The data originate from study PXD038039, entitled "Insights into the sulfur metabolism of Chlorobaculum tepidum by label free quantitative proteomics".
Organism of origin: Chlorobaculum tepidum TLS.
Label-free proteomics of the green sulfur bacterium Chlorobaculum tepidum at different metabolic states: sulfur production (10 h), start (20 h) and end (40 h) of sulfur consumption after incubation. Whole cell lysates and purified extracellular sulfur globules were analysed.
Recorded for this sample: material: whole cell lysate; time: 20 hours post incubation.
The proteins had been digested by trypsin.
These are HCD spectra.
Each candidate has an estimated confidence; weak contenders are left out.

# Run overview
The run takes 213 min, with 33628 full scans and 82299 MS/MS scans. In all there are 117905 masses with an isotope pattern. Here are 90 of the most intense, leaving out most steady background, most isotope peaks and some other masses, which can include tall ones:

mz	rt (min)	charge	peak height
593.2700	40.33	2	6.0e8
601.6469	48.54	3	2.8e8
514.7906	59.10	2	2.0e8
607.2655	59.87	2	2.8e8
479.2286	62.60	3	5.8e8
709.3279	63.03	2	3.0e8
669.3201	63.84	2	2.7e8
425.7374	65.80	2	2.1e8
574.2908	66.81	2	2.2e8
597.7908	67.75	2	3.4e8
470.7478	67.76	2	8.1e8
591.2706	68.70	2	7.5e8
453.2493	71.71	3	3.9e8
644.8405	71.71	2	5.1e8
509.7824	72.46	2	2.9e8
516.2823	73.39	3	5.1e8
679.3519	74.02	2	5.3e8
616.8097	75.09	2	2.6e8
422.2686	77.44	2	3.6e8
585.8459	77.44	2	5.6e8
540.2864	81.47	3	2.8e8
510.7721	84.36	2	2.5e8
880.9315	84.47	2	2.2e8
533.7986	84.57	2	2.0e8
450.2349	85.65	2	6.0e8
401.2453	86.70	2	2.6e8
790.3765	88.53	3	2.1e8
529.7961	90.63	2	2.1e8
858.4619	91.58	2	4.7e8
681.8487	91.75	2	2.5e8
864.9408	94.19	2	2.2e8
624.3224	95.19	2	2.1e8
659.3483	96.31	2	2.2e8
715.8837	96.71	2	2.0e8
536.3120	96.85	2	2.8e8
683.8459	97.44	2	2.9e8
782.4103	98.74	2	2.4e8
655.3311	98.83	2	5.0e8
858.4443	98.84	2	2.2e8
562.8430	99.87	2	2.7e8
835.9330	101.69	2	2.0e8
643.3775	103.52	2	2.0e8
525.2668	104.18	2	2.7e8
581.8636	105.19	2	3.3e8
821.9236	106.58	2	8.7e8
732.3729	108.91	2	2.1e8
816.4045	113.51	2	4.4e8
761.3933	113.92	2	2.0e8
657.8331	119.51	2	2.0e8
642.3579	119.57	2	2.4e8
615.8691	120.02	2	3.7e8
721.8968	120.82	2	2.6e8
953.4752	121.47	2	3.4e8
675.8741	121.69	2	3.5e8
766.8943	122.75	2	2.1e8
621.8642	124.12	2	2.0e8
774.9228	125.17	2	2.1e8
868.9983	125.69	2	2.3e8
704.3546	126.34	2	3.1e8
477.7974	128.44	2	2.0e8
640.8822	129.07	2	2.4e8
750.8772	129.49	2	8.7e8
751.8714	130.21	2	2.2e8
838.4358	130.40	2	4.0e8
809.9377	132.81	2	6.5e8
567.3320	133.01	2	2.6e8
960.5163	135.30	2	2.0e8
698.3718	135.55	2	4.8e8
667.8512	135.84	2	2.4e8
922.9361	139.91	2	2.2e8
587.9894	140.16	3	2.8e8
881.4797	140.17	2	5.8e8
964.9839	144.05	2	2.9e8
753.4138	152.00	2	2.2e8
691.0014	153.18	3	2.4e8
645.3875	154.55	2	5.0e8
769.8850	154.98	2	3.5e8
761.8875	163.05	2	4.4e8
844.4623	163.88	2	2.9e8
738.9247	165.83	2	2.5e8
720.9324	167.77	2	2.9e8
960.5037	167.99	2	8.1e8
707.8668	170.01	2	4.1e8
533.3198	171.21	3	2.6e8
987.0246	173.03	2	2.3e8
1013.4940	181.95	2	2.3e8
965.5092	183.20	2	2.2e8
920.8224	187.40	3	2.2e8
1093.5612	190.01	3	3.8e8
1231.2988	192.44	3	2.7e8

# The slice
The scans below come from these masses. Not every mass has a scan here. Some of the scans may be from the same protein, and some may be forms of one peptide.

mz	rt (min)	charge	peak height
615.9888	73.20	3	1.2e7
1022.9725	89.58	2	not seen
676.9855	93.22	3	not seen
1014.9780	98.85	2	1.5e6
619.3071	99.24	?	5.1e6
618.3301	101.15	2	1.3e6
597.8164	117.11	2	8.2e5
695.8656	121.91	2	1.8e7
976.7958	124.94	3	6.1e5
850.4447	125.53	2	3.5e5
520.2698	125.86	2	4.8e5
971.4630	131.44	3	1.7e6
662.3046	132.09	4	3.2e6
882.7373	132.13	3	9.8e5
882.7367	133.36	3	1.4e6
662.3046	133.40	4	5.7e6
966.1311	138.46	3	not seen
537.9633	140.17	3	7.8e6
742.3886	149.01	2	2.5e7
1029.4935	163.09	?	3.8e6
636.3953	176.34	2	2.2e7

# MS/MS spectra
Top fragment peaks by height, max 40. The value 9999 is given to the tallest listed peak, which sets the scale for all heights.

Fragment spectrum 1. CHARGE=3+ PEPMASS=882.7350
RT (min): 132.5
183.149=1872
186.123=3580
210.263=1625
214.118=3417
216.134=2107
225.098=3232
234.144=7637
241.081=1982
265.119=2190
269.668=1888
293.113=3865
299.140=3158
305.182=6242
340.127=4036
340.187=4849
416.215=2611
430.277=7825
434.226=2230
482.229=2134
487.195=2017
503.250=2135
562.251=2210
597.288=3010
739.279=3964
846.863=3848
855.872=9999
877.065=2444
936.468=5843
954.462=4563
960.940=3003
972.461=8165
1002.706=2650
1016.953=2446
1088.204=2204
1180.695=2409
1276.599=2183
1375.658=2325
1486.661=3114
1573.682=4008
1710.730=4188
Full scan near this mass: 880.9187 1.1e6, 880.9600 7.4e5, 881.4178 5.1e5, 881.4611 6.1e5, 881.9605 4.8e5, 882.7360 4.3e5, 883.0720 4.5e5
Candidate: HSDFHDLRDITEEDPLEYEASK
Estimated probability: 0.99
Peak annotations:
  234.144 y2+
  305.182 y3+
  434.226 y4+
  597.288 y5+
  936.468 y8+
  954.462 y16++
  225.098 b2+
  340.127 b3+
  487.195 b4+
  739.279 b6+
  562.251 b9++
  1710.730 b14+
  855.872 b14++
  960.940 b16++
  216.134 y2-H2O+
  416.215 y4-H2O+
  846.863 b14-H2O++
  1016.953 b17-NH3++
  877.065 p-NH3+++
  265.119 int. EY-CO
  293.113 int. EY
  340.187 int. PLE
  503.250 int. PLEY

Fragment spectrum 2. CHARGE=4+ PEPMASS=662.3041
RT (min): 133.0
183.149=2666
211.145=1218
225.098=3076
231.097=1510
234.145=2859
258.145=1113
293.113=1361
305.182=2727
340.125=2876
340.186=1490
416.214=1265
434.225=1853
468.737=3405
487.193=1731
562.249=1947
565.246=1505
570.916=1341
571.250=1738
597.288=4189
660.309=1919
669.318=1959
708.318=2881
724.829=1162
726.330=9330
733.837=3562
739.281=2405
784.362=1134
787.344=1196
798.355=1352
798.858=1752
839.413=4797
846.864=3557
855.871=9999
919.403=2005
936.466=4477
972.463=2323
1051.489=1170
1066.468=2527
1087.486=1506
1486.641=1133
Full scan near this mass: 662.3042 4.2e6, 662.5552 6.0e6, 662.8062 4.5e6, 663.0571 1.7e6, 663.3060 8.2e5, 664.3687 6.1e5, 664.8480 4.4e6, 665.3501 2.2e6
The same neutral mass as scan 1, at another charge. Recurring here: that scan's b6+, b9++, b14++, y2+, y3+, y4+, y5+ and y8+.
Candidate: HSDFHDLRDITEEDPLEYEASK
Estimated probability: 0.99
Peak annotations:
  234.145 y2+
  305.182 y3+
  434.225 y4+
  597.288 y5+
  726.330 y6+
  839.413 y7+
  936.466 y8+
  468.737 y8++
  1051.489 y9+
  225.098 b2+
  340.125 b3+
  487.193 b4+
  739.281 b6+
  562.249 b9++
  669.318 b11++
  733.837 b12++
  798.355 b13++
  855.871 b14++
  570.916 b14+++
  416.214 y4-H2O+
  708.318 y6-H2O+
  660.309 b11-H2O++
  724.829 b12-H2O++
  846.864 b14-H2O++
  183.149 int. PL-CO
  211.145 int. PL
  231.097 int. TE
  293.113 int. EY
  340.186 int. PLE
  571.250 b14+++ 13C
  798.858 b13++ 13C

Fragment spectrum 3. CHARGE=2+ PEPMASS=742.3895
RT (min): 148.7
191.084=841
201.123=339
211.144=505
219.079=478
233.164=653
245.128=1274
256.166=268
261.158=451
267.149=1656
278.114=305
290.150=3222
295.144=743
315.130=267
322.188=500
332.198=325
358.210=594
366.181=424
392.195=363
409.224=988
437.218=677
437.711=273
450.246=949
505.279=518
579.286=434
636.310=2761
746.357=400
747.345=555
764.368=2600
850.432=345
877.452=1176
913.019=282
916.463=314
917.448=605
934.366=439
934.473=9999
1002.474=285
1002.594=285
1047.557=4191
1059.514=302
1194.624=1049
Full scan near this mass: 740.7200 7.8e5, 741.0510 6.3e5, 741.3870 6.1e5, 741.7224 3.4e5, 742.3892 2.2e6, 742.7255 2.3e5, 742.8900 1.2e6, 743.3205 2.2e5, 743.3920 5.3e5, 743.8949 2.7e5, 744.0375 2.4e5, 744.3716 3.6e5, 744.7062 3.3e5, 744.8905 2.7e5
Candidate: AAFFLGLQGEQFR
Estimated probability: 0.99
Peak annotations:
  322.188 y2+
  450.246 y3+
  579.286 y4+
  636.310 y5+
  764.368 y6+
  877.452 y7+
  934.473 y8+
  1047.557 y9+
  1194.624 y10+
  290.150 b3+
  437.218 b4+
  746.357 y6-H2O+
  747.345 y6-NH3+
  916.463 y8-H2O+
  917.448 y8-NH3+
  409.224 a4+
  233.164 int. FL-CO
  261.158 int. FL
  267.149 int. FF-CO
  295.144 int. FF
  315.130 int. QGE
  366.181 int. AFF

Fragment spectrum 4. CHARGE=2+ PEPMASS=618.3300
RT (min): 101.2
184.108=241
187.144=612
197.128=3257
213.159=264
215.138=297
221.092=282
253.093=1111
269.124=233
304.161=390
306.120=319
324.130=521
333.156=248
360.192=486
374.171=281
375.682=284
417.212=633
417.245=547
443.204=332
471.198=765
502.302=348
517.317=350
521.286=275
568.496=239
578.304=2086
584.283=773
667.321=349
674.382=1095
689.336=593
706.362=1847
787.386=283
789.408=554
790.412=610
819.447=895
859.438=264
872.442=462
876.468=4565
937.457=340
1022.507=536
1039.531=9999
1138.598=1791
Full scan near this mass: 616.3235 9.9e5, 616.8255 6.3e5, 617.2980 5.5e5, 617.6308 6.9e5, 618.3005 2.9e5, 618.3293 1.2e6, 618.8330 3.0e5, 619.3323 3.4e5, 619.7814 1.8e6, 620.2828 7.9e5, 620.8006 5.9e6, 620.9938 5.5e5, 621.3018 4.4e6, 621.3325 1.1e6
Candidate: PVYGLQGFQAR
Estimated probability: 0.99
Peak annotations:
  521.286 y4+
  578.304 y5+
  706.362 y6+
  819.447 y7+
  876.468 y8+
  1039.531 y9+
  1138.598 y10+
  197.128 b2+
  360.192 b3+
  417.212 b4+
  689.336 y6-NH3+
  859.438 y8-NH3+
  1022.507 y9-NH3+
  221.092 int. YG
  333.156 int. QGF

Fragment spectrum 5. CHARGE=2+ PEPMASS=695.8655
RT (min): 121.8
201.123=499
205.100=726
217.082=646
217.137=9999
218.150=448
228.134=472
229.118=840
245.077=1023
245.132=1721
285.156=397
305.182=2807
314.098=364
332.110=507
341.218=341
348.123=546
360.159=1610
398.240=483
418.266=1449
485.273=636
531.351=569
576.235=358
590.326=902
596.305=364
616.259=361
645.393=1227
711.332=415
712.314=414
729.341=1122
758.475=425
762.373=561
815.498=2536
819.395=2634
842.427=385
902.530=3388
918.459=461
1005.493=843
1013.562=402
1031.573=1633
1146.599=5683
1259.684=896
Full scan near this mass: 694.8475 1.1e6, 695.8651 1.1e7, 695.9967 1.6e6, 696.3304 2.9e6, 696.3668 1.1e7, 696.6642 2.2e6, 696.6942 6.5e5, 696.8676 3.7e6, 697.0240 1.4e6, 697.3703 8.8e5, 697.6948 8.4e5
Candidate: MLDESGLNLISAK
Estimated probability: 0.99
Peak annotations:
  218.150 y2+
  305.182 y3+
  418.266 y4+
  531.351 y5+
  645.393 y6+
  758.475 y7+
  815.498 y8+
  902.530 y9+
  1031.573 y10+
  1146.599 y11+
  1259.684 y12+
  245.132 b2+
  360.159 b3+
  576.235 b5+
  201.123 y2-NH3+
  1013.562 y10-H2O+
  217.137 a2+
  217.082 int. ES
  228.134 int. LN
  229.118 int. LD
  245.077 int. DE
  285.156 int. GLN
  314.098 int. DES-H2O
  332.110 int. DES
  341.218 int. LNL
  398.240 int. GLNL

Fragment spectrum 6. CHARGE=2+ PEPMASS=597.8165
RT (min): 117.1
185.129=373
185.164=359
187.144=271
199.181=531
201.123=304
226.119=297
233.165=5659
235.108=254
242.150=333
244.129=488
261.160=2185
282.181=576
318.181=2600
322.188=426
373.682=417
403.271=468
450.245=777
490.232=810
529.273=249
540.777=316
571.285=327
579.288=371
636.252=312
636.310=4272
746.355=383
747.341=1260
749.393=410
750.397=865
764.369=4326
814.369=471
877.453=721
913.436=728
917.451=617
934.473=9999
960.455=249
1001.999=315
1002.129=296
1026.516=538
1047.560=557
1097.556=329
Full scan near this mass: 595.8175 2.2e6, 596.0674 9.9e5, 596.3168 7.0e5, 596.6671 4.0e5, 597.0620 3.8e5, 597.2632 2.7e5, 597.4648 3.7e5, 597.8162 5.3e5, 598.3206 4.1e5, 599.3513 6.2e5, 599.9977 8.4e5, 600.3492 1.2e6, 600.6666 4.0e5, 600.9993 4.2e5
Against scan 3, this peptide measures about 289.15 Da lighter. The peaks in common include scan 3's y2+, y3+, y4+, y5+, y6+, y7+, y8+ and y9+.
Candidate: FLGLQGEQFR
Estimated probability: 0.99
Peak annotations:
  322.188 y2+
  450.245 y3+
  579.288 y4+
  636.310 y5+
  764.369 y6+
  877.453 y7+
  934.473 y8+
  1047.560 y9+
  261.160 b2+
  318.181 b3+
  746.355 y6-H2O+
  747.341 y6-NH3+
  373.682 y6-H2O++
  917.451 y8-NH3+
  233.165 a2+
  242.150 int. LQ

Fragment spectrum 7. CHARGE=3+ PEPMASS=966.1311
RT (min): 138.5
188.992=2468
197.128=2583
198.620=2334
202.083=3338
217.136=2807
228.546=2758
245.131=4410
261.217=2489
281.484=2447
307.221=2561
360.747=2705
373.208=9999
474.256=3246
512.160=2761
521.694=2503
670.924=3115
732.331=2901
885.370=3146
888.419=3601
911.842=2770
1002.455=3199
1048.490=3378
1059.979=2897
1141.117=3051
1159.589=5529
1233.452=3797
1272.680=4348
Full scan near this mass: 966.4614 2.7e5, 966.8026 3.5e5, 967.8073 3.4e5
Candidate: TTSSNVLMVSTEGGMEIEKVAEETPEK
Estimated probability: 0.60
Peak annotations:
  373.208 y3+
  474.256 y4+
  732.331 y6+
  1159.589 y10+
  1272.680 y11+
  888.419 y16++

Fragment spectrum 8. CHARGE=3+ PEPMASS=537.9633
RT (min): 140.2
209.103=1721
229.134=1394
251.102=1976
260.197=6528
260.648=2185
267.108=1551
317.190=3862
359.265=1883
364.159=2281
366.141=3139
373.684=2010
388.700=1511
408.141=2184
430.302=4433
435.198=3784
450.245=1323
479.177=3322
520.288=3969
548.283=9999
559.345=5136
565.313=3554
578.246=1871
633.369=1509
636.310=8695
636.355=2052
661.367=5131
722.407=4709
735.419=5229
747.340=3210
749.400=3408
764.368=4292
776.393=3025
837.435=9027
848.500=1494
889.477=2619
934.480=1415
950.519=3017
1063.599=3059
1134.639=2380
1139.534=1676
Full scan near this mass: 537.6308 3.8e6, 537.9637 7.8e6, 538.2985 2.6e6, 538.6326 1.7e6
Against scan 3, the neutral mass is about 128.10 Da heavier. Shared peaks include scan 3's y3+, y5+, y6+ and y8+. Moved by the same mass: scan 3's b4+ to 565.313 (b5+ here).
Candidate: KAAFFLGLQGEQFR
Estimated probability: 0.90
Peak annotations:
  450.245 y3+
  636.310 y5+
  764.368 y6+
  934.480 y8+
  565.313 b5+
  735.419 b7+
  848.500 b8+
  747.340 y6-NH3+
  373.684 y6-H2O++
  548.283 b5-NH3+
  661.367 b6-NH3+
Likely also present: LPEHALLDYEAVLK [z=3] - y2+ 260.197, y3+ 359.265, y4+ 430.302, y5+ 559.345, y6+ 722.407, y7+ 837.435, b8+ 889.477, y8+ 950.519, y9+ 1063.599, y10+ 1134.639

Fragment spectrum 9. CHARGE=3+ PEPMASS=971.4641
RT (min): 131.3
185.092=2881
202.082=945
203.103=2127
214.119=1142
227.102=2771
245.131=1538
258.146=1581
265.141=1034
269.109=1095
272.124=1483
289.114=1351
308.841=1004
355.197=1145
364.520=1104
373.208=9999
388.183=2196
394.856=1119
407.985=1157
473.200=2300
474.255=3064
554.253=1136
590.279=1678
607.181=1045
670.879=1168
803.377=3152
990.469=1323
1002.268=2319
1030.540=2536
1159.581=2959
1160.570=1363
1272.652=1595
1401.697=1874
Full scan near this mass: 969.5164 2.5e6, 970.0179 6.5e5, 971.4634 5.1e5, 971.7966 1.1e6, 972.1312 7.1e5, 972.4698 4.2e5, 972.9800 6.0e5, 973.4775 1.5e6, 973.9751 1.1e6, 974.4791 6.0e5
Candidate: TTSSNVLMVSTEGGM[+15.9949]EIEKVAEETPEK
Estimated probability: 0.50
Alternatives: TTSSNVLM[+15.9949]VSTEGGMEIEKVAEETPEK (0.40)
Peak annotations for the first candidate:
  373.208 y3+
  474.255 y4+
  803.377 y7+
  1030.540 y9+
  1159.581 y10+
  1272.652 y11+
  1401.697 y12+
  990.469 y18++
  203.103 b2+
  590.279 b6+
  258.146 y2-H2O+
  355.197 y3-H2O+
  185.092 b2-H2O+
  272.124 b3-H2O+
  473.200 b5-H2O+
  202.082 int. SN
  214.119 int. NV
  227.102 int. PE
  245.131 int. LM
  289.114 int. SSN
  388.183 int. SSNV

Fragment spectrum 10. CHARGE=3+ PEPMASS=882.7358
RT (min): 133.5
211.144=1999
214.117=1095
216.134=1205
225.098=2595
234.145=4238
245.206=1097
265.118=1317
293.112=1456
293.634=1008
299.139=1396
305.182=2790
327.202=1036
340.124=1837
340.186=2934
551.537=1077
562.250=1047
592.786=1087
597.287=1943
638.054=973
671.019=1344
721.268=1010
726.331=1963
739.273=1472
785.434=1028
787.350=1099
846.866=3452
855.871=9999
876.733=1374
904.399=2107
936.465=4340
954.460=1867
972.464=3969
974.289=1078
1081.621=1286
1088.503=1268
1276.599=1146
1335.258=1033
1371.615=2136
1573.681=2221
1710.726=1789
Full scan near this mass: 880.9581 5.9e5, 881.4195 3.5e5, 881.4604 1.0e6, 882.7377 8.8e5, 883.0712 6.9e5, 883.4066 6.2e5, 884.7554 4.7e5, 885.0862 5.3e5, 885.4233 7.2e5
The same neutral mass as scan 2, at another charge. The peaks in common include scan 2's b6+, b9++, b14++, y2+, y3+, y5+, y6+ and y8+.
Candidate: HSDFHDLRDITEEDPLEYEASK
Estimated probability: 0.90
Peak annotations:
  234.145 y2+
  305.182 y3+
  597.287 y5+
  726.331 y6+
  936.465 y8+
  954.460 y16++
  225.098 b2+
  340.124 b3+
  739.273 b6+
  562.250 b9++
  1710.726 b14+
  855.871 b14++
  904.399 b15++
  216.134 y2-H2O+
  721.268 b6-H2O+
  846.866 b14-H2O++
  876.733 p-H2O+++
  211.144 int. PL
  265.118 int. EY-CO
  293.112 int. EY
  340.186 int. PLE

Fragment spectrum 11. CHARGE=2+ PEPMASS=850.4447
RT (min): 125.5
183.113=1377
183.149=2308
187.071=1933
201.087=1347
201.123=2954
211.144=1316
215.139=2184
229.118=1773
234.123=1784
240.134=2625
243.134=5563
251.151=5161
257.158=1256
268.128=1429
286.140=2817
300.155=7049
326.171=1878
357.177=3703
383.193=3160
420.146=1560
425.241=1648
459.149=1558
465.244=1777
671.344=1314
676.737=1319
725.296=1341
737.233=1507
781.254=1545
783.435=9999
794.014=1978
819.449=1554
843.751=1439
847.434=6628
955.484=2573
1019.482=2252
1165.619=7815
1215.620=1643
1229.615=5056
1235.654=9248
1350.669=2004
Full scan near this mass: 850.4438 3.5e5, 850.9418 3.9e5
Candidate: IHVDPVYGLQGFQAR
Estimated probability: 0.75
Peak annotations:
  819.449 y7+
  1235.654 y11+
  1350.669 y12+
  251.151 b2+
  465.244 b4+
Likely also present: IEGVAPLGDPVEM[+15.9949]TVR [z=2] - b2+ 243.134, b3+ 300.155, y7+ 847.434, y9+ 1019.482, y11+ 1229.615

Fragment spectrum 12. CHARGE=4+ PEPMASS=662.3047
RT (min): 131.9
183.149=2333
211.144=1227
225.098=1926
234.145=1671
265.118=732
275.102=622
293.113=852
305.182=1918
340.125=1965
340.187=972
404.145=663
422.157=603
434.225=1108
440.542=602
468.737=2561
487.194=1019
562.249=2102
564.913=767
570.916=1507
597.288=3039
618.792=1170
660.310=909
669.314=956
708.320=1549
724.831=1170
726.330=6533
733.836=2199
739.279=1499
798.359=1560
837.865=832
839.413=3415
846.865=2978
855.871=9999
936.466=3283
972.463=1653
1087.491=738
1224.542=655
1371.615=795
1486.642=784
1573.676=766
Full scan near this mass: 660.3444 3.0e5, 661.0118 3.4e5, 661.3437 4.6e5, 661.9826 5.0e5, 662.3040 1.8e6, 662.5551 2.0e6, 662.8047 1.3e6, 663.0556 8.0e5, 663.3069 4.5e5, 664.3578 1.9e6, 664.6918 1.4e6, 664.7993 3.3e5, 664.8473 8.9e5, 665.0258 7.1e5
The same precursor as scan 2. Shared peaks include that scan's y2+, y3+, y4+, y5+, y6+, y7+, y8+ and y8++.
Candidate: HSDFHDLRDITEEDPLEYEASK
Estimated probability: 0.99
Peak annotations:
  234.145 y2+
  305.182 y3+
  434.225 y4+
  597.288 y5+
  726.330 y6+
  839.413 y7+
  936.466 y8+
  468.737 y8++
  225.098 b2+
  340.125 b3+
  487.194 b4+
  739.279 b6+
  562.249 b9++
  618.792 b10++
  669.314 b11++
  733.836 b12++
  798.359 b13++
  855.871 b14++
  570.916 b14+++
  708.320 y6-H2O+
  660.310 b11-H2O++
  724.831 b12-H2O++
  846.865 b14-H2O++
  183.149 int. PL-CO
  211.144 int. PL
  265.118 int. EY-CO
  275.102 int. EY-H2O
  293.113 int. EY
  340.187 int. PLE
  404.145 int. EYE-H2O
  422.157 int. EYE

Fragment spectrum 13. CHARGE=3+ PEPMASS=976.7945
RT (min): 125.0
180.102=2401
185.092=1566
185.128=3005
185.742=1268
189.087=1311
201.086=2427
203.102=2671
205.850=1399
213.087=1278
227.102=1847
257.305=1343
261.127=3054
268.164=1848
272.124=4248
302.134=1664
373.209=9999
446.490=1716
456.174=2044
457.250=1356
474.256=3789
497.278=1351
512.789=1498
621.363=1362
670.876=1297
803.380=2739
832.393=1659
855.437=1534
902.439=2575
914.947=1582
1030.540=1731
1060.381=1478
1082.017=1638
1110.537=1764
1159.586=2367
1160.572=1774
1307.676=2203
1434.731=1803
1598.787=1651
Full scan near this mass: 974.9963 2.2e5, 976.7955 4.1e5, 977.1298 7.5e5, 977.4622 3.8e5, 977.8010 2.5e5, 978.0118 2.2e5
Candidate: TTSSNVLM[+15.9949]VSTEGGM[+15.9949]EIEKVAEETPEK
Estimated probability: 0.90
Peak annotations:
  373.209 y3+
  474.256 y4+
  803.380 y7+
  902.439 y8+
  1030.540 y9+
  1159.586 y10+
  203.102 b2+
  1598.787 y15-CH4SO+
  185.092 b2-H2O+
  272.124 b3-H2O+
  832.393 b8-H2O+
  189.087 int. TS
  201.086 int. AE
  227.102 int. PE
  261.127 int. LM[+15.9949]

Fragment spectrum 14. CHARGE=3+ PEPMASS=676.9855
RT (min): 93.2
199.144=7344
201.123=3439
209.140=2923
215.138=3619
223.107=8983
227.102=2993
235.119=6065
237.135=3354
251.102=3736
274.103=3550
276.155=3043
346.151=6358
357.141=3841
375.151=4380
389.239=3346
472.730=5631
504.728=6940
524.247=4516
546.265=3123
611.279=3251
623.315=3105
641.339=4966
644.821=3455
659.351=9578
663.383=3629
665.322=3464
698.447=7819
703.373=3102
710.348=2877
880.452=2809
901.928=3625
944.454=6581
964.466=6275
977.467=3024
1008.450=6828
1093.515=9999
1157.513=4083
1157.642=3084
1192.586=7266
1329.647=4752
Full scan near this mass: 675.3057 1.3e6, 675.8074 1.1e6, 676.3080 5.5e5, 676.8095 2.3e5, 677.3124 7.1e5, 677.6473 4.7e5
Candidate: TTSSNVLMVSTEGGM[+15.9949]EIEK
Estimated probability: 0.75
Alternatives: TTSSNVLM[+15.9949]VSTEGGMEIEK (0.15)
Peak annotations for the first candidate:
  276.155 y2+
  389.239 y3+
  665.322 y5+
  964.466 y18++
  703.373 b7+

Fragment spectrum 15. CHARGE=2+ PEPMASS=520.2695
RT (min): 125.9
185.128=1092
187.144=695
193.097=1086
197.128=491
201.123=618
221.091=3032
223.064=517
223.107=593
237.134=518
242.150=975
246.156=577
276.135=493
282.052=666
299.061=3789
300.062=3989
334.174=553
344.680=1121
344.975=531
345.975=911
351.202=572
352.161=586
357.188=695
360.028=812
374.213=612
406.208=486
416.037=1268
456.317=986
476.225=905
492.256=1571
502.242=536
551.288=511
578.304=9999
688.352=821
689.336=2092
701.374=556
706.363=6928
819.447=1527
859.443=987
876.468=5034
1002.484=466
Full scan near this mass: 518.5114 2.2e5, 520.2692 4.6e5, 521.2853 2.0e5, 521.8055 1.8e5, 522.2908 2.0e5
Relative to scan 4, the neutral mass is about 196.12 Da lighter. Recurring here: scan 4's y5+, y6+, y7+ and y8+. Shifted by that mass: that scan's b4+ to 221.091 (b2+ here).
Candidate: YGLQGFQAR
Estimated probability: 0.99
Peak annotations:
  246.156 y2+
  374.213 y3+
  578.304 y5+
  706.363 y6+
  819.447 y7+
  876.468 y8+
  221.091 b2+
  334.174 b3+
  357.188 y3-NH3+
  689.336 y6-NH3+
  859.443 y8-NH3+
  193.097 a2+
  242.150 int. LQ
  276.135 int. FQ

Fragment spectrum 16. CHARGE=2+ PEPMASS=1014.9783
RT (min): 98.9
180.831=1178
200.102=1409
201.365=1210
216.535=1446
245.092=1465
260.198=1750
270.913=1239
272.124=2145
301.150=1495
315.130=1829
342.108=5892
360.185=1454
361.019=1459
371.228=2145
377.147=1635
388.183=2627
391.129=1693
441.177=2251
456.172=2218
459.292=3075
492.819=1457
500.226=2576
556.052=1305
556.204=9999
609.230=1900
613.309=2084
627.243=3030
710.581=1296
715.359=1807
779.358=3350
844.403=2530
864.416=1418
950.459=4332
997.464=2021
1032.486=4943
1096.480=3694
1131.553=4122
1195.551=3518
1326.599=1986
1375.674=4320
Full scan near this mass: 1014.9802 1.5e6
Candidate: TTSSNVLMVSTEGGM[+15.9949]EIEK
Estimated probability: 0.60
Peak annotations:
  779.358 y7+
  1096.480 y10+
  1195.551 y11+
  1326.599 y12+
  371.228 y3-H2O+
  715.359 y7-CH4SO+
  844.403 y8-CH4SO+
  1032.486 y10-CH4SO+
  1131.553 y11-CH4SO+
  1375.674 y13-CH4SO+
  272.124 b3-H2O+

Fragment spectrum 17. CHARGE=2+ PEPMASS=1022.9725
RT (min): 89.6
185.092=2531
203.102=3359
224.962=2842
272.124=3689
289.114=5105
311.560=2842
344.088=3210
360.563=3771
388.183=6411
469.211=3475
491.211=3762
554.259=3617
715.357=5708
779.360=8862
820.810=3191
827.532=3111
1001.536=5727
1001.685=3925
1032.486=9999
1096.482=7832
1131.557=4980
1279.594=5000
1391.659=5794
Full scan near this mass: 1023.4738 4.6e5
Candidate: TTSSNVLM[+15.9949]VSTEGGM[+15.9949]EIEK
Estimated probability: 0.60
Peak annotations:
  779.360 y7+
  1096.482 y10+
  203.102 b2+
  491.211 b5+
  715.357 y7-CH4SO+
  1032.486 y10-CH4SO+
  1131.557 y11-CH4SO+
  185.092 b2-H2O+
  272.124 b3-H2O+
  289.114 int. SSN
  388.183 int. SSNV

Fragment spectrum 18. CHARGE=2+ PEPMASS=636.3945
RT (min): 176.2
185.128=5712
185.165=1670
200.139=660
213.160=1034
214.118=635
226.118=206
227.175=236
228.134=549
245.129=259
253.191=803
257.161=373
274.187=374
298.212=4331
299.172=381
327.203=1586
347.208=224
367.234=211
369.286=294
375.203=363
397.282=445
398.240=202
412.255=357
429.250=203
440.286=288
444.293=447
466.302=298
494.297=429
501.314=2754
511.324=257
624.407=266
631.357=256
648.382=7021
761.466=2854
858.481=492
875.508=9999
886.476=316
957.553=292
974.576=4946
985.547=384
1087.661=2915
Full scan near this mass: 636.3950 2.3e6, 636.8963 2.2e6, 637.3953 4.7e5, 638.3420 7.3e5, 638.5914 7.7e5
Candidate: AILVNIFGGIVR
Estimated probability: 0.99
Peak annotations:
  274.187 y2+
  444.293 y4+
  501.314 y5+
  648.382 y6+
  761.466 y7+
  875.508 y8+
  974.576 y9+
  1087.661 y10+
  185.128 b2+
  298.212 b3+
  397.282 b4+
  511.324 b5+
  624.407 b6+
  257.161 y2-NH3+
  631.357 y6-NH3+
  858.481 y8-NH3+
  957.553 y9-NH3+
  494.297 b5-NH3+
  369.286 a4+
  185.165 int. LV-CO
  200.139 int. NI-CO
  213.160 int. LV
  214.118 int. VN
  227.175 int. IL
  228.134 int. NI
  327.203 int. LVN
  375.203 int. NIF
  440.286 int. ILVN

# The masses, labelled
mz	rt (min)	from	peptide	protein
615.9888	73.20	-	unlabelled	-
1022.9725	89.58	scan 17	TTSSNVLM[+15.9949]VSTEGGM[+15.9949]EIEK (uncertain)	sucC, if the peptide is right
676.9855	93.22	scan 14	TTSSNVLMVSTEGGM[+15.9949]EIEK (site uncertain)	sucC
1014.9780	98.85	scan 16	TTSSNVLMVSTEGGM[+15.9949]EIEK (uncertain)	sucC, if the peptide is right
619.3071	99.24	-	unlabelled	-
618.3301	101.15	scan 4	PVYGLQGFQAR	sucC
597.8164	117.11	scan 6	FLGLQGEQFR	sucC
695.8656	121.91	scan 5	MLDESGLNLISAK	sucC
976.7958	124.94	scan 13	TTSSNVLM[+15.9949]VSTEGGM[+15.9949]EIEKVAEETPEK	sucC
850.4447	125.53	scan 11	IHVDPVYGLQGFQAR (uncertain)	sucC, if the peptide is right
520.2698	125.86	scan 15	YGLQGFQAR	sucC
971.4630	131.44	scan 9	TTSSNVLMVSTEGGM[+15.9949]EIEKVAEETPEK (site uncertain)	sucC
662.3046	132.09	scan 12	HSDFHDLRDITEEDPLEYEASK	sucC
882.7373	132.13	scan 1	HSDFHDLRDITEEDPLEYEASK	sucC
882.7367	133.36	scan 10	HSDFHDLRDITEEDPLEYEASK	sucC
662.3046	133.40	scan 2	HSDFHDLRDITEEDPLEYEASK	sucC
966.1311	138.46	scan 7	TTSSNVLMVSTEGGMEIEKVAEETPEK (uncertain)	sucC, if the peptide is right
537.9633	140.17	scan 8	KAAFFLGLQGEQFR	sucC
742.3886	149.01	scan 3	AAFFLGLQGEQFR	sucC
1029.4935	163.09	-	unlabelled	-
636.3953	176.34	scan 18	AILVNIFGGIVR	sucC

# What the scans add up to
- Scans 1, 2, 3, 4, 5, 6, 8, 9, 10, 12, 13, 14, 15 and 18: 10 peptides of Succinate--CoA ligase [ADP-forming] subunit beta (sucC, Q8KFE7). These scans cover residues 121-147, 155-179, 230-251, 317-328 and 364-376 of its 392 residues. Scans 7, 11, 16 and 17 may belong here too.